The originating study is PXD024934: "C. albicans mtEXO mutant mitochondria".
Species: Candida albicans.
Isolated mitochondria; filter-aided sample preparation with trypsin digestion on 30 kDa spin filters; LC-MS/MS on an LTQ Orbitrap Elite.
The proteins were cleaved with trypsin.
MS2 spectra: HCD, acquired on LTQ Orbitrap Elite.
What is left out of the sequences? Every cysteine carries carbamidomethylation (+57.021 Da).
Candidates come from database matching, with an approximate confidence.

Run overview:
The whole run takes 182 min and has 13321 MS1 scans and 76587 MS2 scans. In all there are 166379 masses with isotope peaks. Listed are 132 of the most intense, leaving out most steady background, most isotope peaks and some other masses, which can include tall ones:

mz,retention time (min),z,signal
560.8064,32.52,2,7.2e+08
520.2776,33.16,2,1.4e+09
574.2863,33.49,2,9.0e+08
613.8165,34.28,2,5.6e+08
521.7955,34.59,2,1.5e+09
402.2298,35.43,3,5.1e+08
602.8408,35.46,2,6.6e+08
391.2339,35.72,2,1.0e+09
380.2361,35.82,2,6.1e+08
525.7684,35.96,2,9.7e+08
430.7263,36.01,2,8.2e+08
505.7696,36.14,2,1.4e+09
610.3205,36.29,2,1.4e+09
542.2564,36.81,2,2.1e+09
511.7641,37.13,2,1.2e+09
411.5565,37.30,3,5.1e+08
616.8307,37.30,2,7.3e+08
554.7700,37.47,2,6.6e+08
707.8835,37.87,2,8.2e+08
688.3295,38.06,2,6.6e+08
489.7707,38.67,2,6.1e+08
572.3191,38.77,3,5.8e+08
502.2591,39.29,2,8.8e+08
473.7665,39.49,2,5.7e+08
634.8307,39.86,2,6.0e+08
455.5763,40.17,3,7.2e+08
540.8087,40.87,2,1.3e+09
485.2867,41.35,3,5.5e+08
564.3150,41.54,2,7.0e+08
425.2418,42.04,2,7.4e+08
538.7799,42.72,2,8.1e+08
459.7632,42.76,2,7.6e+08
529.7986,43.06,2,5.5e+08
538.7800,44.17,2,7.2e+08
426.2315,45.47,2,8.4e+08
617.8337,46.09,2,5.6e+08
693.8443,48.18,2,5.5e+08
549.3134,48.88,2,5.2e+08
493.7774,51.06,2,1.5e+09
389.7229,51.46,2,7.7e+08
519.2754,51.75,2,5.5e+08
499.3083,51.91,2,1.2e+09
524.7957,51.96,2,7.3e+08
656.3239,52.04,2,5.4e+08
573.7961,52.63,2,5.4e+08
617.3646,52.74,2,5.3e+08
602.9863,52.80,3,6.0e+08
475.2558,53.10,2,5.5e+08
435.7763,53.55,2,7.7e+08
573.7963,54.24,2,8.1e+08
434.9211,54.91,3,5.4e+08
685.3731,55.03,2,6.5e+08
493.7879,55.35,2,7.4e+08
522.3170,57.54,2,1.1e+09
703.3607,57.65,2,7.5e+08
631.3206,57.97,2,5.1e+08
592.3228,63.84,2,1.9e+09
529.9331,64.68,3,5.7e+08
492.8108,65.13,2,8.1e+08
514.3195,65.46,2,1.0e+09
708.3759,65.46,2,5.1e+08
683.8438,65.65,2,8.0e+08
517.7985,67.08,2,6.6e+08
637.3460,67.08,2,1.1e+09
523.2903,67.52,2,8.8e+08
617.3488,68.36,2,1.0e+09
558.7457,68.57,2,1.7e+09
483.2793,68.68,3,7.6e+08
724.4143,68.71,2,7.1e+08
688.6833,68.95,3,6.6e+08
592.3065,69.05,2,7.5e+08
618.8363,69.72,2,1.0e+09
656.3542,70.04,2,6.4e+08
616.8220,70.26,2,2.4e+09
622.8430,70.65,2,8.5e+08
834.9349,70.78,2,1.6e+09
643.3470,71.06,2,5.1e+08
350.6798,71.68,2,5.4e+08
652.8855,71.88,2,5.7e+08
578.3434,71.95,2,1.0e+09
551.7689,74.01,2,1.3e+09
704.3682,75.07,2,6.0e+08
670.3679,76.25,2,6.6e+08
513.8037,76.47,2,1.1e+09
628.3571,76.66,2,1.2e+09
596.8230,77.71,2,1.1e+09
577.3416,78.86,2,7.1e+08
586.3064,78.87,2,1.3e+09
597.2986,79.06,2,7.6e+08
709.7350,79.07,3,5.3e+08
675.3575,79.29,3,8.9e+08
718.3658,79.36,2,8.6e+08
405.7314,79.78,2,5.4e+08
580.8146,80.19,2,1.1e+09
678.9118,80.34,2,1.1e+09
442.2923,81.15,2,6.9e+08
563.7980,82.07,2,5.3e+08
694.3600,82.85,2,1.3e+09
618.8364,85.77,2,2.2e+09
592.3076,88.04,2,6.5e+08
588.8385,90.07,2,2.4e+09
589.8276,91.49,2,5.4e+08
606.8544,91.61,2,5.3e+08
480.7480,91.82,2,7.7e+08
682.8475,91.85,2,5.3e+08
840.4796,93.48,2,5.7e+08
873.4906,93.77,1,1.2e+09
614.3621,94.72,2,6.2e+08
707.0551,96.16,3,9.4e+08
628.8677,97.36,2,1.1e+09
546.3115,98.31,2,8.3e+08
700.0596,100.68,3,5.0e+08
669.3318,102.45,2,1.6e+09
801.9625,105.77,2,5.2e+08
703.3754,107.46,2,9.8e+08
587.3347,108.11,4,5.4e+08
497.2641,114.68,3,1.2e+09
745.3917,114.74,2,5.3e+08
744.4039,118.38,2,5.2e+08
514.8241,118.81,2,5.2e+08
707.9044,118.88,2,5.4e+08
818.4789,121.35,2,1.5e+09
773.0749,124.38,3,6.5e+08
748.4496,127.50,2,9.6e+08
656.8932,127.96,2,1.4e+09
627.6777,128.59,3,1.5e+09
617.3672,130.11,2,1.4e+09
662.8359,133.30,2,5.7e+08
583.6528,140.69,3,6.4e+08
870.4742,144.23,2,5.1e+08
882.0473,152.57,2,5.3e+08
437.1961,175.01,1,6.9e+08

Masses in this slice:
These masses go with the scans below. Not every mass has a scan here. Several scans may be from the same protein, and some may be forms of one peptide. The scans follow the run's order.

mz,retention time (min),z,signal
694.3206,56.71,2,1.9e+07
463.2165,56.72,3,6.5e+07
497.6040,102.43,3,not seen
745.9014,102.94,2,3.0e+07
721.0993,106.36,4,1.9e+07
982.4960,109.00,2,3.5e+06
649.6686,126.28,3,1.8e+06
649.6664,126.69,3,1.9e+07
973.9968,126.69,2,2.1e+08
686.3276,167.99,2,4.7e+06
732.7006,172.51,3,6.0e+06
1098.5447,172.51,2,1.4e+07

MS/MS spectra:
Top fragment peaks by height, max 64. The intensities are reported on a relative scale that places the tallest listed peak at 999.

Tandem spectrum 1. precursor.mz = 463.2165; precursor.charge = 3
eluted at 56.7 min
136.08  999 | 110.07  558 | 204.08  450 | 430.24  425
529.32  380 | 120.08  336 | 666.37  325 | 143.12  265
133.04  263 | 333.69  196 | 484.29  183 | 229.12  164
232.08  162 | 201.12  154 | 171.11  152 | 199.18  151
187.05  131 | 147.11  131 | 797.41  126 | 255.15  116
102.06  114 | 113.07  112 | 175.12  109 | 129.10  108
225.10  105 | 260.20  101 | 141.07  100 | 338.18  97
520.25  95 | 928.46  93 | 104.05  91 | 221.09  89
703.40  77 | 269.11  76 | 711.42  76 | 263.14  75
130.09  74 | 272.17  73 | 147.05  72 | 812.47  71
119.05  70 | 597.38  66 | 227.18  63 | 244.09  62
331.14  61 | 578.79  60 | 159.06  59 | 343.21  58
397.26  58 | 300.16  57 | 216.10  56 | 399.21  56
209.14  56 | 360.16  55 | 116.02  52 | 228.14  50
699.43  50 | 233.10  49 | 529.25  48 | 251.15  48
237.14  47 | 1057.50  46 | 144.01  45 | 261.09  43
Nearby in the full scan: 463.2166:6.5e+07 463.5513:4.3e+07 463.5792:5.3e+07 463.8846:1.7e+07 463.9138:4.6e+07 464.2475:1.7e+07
Peptide call: CAVEMMHVSAPR
Match confidence: very high, 99%
Marked peaks: 102.06 immonium E, 104.05 immonium M, 110.07 immonium H, 133.04 a1, 143.12 internal AV-28, 171.11 internal AV, 175.12 y1, 201.12 internal VE-28, 204.08 a2, 209.14 internal HV-28, 229.12 internal VE, 232.08 b2, 233.10 internal EM-28, 237.14 internal HV, 255.15 y2-17, 261.09 internal EM, 269.11 internal MH, 272.17 y2, 300.16 internal AVE, 331.14 b3, 333.69 y6^2, 343.21 y3, 360.16 internal VEM, 399.21 y7^2, 430.24 y4, 520.25 y9-18^2, 529.25 y9^2, 529.32 y5, 578.79 y10^2, 666.37 y6, 797.41 y7, 928.46 y8, 1057.50 y9

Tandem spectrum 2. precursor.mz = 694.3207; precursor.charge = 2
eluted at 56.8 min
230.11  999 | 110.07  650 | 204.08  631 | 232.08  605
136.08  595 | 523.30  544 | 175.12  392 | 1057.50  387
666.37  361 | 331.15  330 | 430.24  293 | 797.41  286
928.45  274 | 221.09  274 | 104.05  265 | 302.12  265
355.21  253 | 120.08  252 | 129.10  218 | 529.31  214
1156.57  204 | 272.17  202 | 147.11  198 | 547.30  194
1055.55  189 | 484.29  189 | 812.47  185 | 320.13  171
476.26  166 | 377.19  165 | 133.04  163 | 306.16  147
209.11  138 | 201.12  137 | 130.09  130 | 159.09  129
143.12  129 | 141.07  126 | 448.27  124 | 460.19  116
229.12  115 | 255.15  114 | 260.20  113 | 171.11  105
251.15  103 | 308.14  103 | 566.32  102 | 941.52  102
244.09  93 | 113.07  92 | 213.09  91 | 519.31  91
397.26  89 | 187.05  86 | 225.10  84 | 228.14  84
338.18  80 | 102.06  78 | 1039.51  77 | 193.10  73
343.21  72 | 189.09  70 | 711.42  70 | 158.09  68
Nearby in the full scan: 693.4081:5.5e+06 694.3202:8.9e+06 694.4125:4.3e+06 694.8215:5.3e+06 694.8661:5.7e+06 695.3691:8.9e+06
The same neutral mass as scan 1, in a different charge state and at about the same time. Shared peaks include that scan's y2, y3, y4, y5, y6, y7, y8 and y9.
Peptide call: CAVEMMHVSAPR
Match confidence: very high, 99%
Marked peaks: 102.06 immonium E, 104.05 immonium M, 110.07 immonium H, 133.04 a1, 143.12 internal AV-28, 158.09 y1-17, 171.11 internal AV, 175.12 y1, 201.12 internal VE-28, 204.08 a2, 229.12 internal VE, 232.08 b2, 255.15 y2-17, 272.17 y2, 331.15 b3, 343.21 y3, 430.24 y4, 460.19 b4, 529.31 y5, 666.37 y6, 797.41 y7, 928.45 y8, 1057.50 y9, 1156.57 y10

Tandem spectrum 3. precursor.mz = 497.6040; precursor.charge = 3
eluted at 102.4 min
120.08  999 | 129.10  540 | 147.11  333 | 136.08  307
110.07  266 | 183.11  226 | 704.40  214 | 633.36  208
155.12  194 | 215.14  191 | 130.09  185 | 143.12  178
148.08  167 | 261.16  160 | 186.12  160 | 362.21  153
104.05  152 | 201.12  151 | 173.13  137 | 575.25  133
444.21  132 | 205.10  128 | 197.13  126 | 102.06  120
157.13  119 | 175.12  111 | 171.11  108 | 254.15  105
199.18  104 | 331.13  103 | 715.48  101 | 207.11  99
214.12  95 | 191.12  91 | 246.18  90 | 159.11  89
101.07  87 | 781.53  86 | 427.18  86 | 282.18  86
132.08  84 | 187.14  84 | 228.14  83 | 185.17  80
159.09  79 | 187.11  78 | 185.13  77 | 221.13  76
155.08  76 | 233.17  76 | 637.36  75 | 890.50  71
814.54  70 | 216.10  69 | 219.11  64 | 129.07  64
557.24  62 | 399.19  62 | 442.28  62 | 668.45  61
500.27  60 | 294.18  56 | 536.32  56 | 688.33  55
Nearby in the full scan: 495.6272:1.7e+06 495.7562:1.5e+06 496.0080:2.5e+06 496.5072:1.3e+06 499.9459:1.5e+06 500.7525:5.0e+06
Peptide call: QSDIMIVAGTLTNK
Match confidence: very high, 99%
Marked peaks: 101.07 a1, 104.05 immonium M, 129.10 y1-18, 130.09 y1-17, 147.11 y1, 216.10 b2, 228.14 internal VAG, 261.16 y2, 331.13 b3, 362.21 y3, 427.18 b4-17, 444.21 b4, 557.24 b5-18, 575.25 b5, 633.36 y6, 688.33 b6, 704.40 y7

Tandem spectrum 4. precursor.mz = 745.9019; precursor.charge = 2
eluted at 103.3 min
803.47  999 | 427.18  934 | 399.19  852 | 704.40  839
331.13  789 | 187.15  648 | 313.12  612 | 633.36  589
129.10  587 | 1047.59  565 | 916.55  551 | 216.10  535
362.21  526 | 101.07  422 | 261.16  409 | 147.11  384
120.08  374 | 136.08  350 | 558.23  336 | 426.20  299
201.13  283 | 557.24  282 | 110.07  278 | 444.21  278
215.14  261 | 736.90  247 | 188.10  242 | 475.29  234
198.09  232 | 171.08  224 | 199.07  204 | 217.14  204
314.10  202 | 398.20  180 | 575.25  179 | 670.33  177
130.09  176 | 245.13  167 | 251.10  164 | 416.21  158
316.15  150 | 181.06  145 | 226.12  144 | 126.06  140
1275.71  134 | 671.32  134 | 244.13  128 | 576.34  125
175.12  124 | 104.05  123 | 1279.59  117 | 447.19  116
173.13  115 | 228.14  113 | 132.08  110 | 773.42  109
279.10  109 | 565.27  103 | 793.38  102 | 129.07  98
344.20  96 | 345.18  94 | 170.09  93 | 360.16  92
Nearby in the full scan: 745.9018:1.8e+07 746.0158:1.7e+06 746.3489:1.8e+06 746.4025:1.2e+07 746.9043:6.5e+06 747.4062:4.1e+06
The same neutral mass as scan 3, at another charge. Recurring here: that scan's b3, b4, b5, y1, y2, y3, y6 and y7.
Peptide call: QSDIMIVAGTLTNK
Match confidence: very high, 99%
Marked peaks: 101.07 a1, 104.05 immonium M, 129.07 internal AG, 129.10 y1-18, 130.09 y1-17, 147.11 y1, 187.15 internal TL-28, 188.10 a2, 198.09 b2-18, 199.07 b2-17, 215.14 internal TL, 216.10 b2, 217.14 internal IM-28, 228.14 internal VAG, 244.13 y2-17, 245.13 internal IM, 261.16 y2, 313.12 b3-18, 316.15 internal SDI, 331.13 b3, 344.20 internal MIV, 345.18 y3-17, 360.16 internal DIM, 362.21 y3, 416.21 a4, 426.20 b4-18, 427.18 b4-17, 444.21 b4, 447.19 internal SDIM, 475.29 y4, 557.24 b5-18, 558.23 b5-17, 575.25 b5, 576.34 y5, 633.36 y6, 670.33 b6-18, 704.40 y7, 736.90 p-18^2, 803.47 y8, 916.55 y9, 1047.59 y10, 1275.71 y12

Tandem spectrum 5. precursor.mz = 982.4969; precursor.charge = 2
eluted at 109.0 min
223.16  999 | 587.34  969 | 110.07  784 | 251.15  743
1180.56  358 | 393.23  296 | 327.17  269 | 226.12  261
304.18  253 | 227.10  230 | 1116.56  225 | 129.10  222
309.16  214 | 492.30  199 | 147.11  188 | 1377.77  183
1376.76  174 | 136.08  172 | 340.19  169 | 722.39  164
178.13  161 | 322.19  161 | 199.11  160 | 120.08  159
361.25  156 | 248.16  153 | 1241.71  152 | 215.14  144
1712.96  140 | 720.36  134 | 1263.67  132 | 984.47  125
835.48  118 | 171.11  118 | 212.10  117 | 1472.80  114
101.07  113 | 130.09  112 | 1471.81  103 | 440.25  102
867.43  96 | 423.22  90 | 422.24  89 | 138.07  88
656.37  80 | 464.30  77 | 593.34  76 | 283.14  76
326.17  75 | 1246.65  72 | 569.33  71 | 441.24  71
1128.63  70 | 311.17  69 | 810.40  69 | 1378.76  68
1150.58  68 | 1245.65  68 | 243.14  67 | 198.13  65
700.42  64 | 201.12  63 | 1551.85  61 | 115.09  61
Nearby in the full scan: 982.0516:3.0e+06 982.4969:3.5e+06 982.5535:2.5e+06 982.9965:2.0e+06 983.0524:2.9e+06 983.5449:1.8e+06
Peptide call: ELTPQTLPTDFPLM(ox)SEK via the M+1 peak
Match confidence: high, 90%
Marked peaks: 101.07 immonium Q, 120.08 immonium F, 129.10 y1-18, 130.09 y1-17, 147.11 y1, 215.14 a2, 243.14 b2, 326.17 b3-18, 423.22 b4-18, 441.24 b4, 656.37 y6-64, 720.36 y6, 810.40 y14^2, 867.43 y7, 1116.56 y10-64, 1180.56 y10

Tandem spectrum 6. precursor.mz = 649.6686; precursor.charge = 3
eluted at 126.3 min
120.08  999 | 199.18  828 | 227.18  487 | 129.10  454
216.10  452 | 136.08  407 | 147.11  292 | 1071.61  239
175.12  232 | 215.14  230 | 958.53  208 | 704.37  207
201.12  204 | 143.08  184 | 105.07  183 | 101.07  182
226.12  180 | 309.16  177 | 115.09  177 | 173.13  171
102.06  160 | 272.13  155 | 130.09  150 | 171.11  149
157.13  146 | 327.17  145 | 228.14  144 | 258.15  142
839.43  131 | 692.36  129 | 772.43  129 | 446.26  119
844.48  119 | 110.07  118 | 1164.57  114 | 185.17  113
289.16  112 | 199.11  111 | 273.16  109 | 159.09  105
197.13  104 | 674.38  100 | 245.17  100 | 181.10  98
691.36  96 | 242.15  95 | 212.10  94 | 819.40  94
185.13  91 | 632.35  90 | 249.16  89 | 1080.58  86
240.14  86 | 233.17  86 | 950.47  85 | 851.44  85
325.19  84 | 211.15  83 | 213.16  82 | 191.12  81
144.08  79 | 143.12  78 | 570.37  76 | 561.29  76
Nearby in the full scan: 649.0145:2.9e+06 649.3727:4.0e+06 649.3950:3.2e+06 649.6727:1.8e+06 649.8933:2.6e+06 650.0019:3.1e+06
Peptide call: ELTPQTLPTDFPLMSEK
Match confidence: high, 90%
Marked peaks: 101.07 immonium Q, 102.06 a1, 120.08 immonium F, 129.10 y1-18, 130.09 y1-17, 147.11 y1, 215.14 a2, 258.15 y2-18, 309.16 internal TPQ-18, 327.17 internal TPQ, 704.37 y6, 851.44 y7, 1164.57 y10

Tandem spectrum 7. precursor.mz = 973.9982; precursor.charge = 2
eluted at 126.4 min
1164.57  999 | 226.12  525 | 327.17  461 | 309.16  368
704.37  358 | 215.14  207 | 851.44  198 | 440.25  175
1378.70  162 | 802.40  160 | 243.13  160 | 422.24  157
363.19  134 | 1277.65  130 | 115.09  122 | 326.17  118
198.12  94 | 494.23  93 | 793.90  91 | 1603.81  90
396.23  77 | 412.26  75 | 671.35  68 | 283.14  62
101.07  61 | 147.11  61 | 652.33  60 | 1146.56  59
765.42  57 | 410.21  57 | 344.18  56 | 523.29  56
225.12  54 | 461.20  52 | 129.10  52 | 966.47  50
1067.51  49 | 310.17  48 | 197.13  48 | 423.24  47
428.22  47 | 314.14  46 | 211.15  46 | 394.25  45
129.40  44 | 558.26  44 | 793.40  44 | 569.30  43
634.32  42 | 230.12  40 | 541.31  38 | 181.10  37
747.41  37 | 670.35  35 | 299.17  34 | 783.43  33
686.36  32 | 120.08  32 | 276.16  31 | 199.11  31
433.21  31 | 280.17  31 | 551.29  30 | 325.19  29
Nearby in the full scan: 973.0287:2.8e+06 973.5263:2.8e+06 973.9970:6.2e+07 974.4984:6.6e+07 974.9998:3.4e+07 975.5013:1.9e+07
Same neutral mass as scan 6, in a different charge state and at about the same time. Recurring here: scan 6's y1, y6, y7 and y10.
Peptide call: ELTPQTLPTDFPLMSEK
Match confidence: very high, 99%
Marked peaks: 101.07 immonium Q, 120.08 immonium F, 129.10 y1-18, 147.11 y1, 181.10 internal TP-18, 198.12 internal PQ-28, 199.11 internal TP, 211.15 internal LP, 215.14 a2, 225.12 b2-18, 226.12 internal PQ, 230.12 internal QT, 243.13 b2, 276.16 y2, 309.16 internal TPQ-18, 314.14 internal PTD, 326.17 b3-18, 327.17 internal TPQ, 344.18 b3, 363.19 y3, 428.22 internal TPQT, 440.25 internal LTPQ, 461.20 internal PTDF, 494.23 y4, 551.29 b5-18, 558.26 internal PTDFP, 569.30 b5, 652.33 b6-18, 670.35 b6, 671.35 internal PTDFPL, 686.36 y6-18, 704.37 y6, 765.42 b7-18, 783.43 b7, 793.40 y14-18^2, 793.90 y14-17^2, 802.40 y14^2, 851.44 y7, 966.47 y8, 1067.51 y9, 1146.56 y10-18, 1164.57 y10, 1277.65 y11, 1378.70 y12, 1603.81 y14

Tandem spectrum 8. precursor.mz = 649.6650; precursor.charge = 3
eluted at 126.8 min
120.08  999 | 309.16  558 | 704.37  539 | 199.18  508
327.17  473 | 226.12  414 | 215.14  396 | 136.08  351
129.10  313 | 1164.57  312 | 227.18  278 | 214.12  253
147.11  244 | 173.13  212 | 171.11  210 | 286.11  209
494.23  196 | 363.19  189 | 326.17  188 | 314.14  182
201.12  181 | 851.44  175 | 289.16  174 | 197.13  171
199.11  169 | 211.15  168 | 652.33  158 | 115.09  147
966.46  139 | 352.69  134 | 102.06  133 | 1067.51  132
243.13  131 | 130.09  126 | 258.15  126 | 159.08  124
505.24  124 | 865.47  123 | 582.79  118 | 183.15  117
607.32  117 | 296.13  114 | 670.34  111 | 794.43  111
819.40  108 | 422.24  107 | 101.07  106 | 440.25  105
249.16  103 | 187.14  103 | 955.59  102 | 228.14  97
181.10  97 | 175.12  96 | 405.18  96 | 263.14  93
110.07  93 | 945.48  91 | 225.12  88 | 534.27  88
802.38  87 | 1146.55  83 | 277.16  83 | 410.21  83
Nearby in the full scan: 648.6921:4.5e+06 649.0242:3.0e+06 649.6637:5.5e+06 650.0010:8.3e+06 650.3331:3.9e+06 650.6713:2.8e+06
The same neutral mass as scan 7, at another charge and at about the same time. The peaks in common include that scan's y1, y3, y4, y6, y7, y8, y9 and y10.
Peptide call: ELTPQTLPTDFPLMSEK
Match confidence: very high, 99%
Marked peaks: 101.07 immonium Q, 102.06 a1, 120.08 immonium F, 129.10 y1-18, 130.09 y1-17, 147.11 y1, 215.14 a2, 225.12 b2-18, 243.13 b2, 258.15 y2-18, 296.13 internal PTD-18, 309.16 internal TPQ-18, 314.14 internal PTD, 326.17 b3-18, 327.17 internal TPQ, 352.69 y6^2, 363.19 y3, 440.25 internal LTPQ, 494.23 y4, 582.79 y10^2, 607.32 y5, 652.33 b6-18, 670.34 b6, 704.37 y6, 851.44 y7, 966.46 y8, 1067.51 y9, 1146.55 y10-18, 1164.57 y10

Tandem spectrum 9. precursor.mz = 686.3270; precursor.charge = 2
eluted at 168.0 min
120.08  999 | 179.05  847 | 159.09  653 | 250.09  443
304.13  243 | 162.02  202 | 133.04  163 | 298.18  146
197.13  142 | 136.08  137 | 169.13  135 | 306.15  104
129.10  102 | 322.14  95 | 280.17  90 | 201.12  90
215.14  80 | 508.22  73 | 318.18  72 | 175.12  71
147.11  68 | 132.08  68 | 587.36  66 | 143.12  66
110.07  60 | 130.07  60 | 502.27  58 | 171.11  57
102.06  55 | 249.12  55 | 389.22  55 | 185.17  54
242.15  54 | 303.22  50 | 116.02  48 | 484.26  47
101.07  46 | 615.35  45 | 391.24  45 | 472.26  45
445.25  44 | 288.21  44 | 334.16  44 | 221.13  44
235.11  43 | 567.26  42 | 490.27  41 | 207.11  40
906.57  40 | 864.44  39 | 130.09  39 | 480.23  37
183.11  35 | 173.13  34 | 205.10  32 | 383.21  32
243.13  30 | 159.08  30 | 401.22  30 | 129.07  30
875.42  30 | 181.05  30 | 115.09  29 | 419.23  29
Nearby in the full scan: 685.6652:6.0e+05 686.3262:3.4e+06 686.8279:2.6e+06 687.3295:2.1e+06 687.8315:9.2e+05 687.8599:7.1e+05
Peptide call: SSFWPVTFGLAC
Match confidence: moderate, 70%
Marked peaks: 120.08 immonium F, 133.04 immonium C(cam), 143.12 internal GL-28, 159.09 immonium W, 169.13 internal PV-28, 171.11 internal GL, 173.13 internal VT-28, 179.05 y1, 183.11 internal VT-18, 197.13 internal PV, 201.12 internal VT, 205.10 internal FG, 207.11 internal SF-28, 221.13 internal TF-28, 235.11 internal SF, 242.15 internal GLA, 249.12 internal TF, 250.09 y2, 280.17 internal PVT-18, 298.18 internal PVT, 304.13 b3-18, 306.15 internal TFG, 318.18 internal FGL, 322.14 b3, 334.16 internal FW, 383.21 internal WPV, 389.22 internal FGLA, 419.23 internal TFGL, 445.25 internal PVTF, 480.23 a4, 484.26 internal WPVT, 502.27 internal PVTFG, 508.22 b4, 567.26 y5, 615.35 internal PVTFGL, 864.44 y8

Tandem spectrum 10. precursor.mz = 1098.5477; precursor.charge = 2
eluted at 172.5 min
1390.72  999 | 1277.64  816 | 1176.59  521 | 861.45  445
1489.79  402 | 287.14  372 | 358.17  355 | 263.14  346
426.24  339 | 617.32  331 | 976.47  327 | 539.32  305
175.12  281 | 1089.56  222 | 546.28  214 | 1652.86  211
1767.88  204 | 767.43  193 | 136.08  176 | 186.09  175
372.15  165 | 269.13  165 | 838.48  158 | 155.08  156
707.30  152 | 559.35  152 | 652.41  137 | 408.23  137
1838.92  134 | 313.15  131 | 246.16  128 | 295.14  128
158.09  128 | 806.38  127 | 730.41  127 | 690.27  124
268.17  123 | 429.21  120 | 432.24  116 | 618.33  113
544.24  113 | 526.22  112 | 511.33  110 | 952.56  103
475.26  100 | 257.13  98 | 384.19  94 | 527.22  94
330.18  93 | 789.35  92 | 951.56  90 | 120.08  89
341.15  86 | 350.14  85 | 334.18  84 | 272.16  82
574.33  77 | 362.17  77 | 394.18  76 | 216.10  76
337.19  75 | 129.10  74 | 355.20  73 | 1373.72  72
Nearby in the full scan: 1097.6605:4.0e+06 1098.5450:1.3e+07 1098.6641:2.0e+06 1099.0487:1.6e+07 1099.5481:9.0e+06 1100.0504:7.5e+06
Peptide call: ATNAADYVLTSLDMIANWAR
Match confidence: very high, 99%
Marked peaks: 136.08 immonium Y, 155.08 b2-18, 158.09 y1-17, 175.12 y1, 186.09 internal NA, 216.10 internal TN, 246.16 y2, 257.13 internal NAA, 263.14 internal YV, 269.13 b3-18, 287.14 b3, 330.18 a4, 341.15 b4-17, 350.14 internal ADY, 358.17 b4, 372.15 internal NAAD, 429.21 b5, 432.24 y3, 526.22 b6-18, 544.24 b6, 546.28 y4, 617.32 y5, 690.27 b7-17, 707.30 b7, 730.41 y6, 789.35 b8-17, 806.38 b8, 861.45 y7, 976.47 y8, 1089.56 y9, 1176.59 y10, 1277.64 y11, 1390.72 y12, 1489.79 y13, 1652.86 y14, 1767.88 y15, 1838.92 y16

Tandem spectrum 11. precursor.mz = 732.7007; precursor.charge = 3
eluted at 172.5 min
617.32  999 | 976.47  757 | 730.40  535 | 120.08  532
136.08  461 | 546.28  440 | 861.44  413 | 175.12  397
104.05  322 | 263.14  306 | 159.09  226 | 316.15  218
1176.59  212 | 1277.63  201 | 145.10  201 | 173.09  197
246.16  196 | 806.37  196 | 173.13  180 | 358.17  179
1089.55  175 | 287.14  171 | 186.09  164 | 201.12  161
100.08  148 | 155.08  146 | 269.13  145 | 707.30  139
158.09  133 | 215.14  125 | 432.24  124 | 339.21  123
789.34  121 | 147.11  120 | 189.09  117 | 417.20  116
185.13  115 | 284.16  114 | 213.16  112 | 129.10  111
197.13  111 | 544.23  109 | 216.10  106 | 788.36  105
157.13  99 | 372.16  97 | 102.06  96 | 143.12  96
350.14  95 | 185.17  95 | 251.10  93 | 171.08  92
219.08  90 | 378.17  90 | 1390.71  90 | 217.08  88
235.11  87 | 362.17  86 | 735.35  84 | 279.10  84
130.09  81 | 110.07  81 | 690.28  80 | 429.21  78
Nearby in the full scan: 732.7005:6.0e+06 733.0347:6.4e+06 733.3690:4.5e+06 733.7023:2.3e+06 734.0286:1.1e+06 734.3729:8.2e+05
Same neutral mass as scan 10, at another charge and at about the same time. The peaks in common include that scan's y5, y6, y7, y8, y9, y10, y11 and y12.
Peptide call: ATNAADYVLTSLDMIANWAR
Match confidence: very high, 99%
Marked peaks: 104.05 immonium M, 136.08 immonium Y, 145.10 a2, 155.08 b2-18, 157.13 internal IA-28, 158.09 y1-17, 159.09 immonium W, 171.08 internal TS-18, 173.09 b2, 173.13 internal SL-28, 175.12 y1, 185.13 internal IA, 185.17 internal VL-28, 186.09 internal NA, 189.09 internal TS, 197.13 internal LT-18, 201.12 internal SL, 213.16 internal VL, 215.14 internal LT, 216.10 internal TN, 246.16 y2, 251.10 internal DY-28, 263.14 internal YV, 269.13 b3-18, 279.10 internal DY, 287.14 b3, 316.15 internal SLD, 350.14 internal ADY, 358.17 b4, 372.16 internal NAAD, 378.17 internal DYV, 417.20 internal TSLD, 429.21 b5, 432.24 y3, 546.28 y4, 617.32 y5, 690.28 b7-17, 707.30 b7, 730.40 y6, 788.36 b8-18, 789.34 b8-17, 806.37 b8, 861.44 y7, 976.47 y8, 1089.55 y9, 1176.59 y10, 1277.63 y11, 1390.71 y12

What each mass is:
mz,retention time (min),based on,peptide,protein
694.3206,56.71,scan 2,CAVEMMHVSAPR,FESUR1
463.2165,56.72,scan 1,CAVEMMHVSAPR,FESUR1
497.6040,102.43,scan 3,QSDIMIVAGTLTNK,FESUR1
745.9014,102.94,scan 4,QSDIMIVAGTLTNK,FESUR1
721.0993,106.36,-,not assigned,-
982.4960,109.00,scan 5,ELTPQTLPTDFPLM(ox)SEK via the M+1 peak,FESUR1
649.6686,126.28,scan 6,ELTPQTLPTDFPLMSEK,FESUR1
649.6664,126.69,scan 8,ELTPQTLPTDFPLMSEK,FESUR1
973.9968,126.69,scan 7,ELTPQTLPTDFPLMSEK,FESUR1
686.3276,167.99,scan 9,SSFWPVTFGLAC (uncertain),"FESUR1, if the peptide is right"
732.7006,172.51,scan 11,ATNAADYVLTSLDMIANWAR,FESUR1
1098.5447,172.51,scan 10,ATNAADYVLTSLDMIANWAR,FESUR1

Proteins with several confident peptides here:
- Scans 1, 2, 3, 4, 5, 6, 7, 8, 10 and 11: 4 peptides of Fesur1p (FESUR1, Q5ADP7). These scans cover residues 48-64, 66-85, 99-110 and 126-139 of its 223 residues. Scan 9 may belong here too.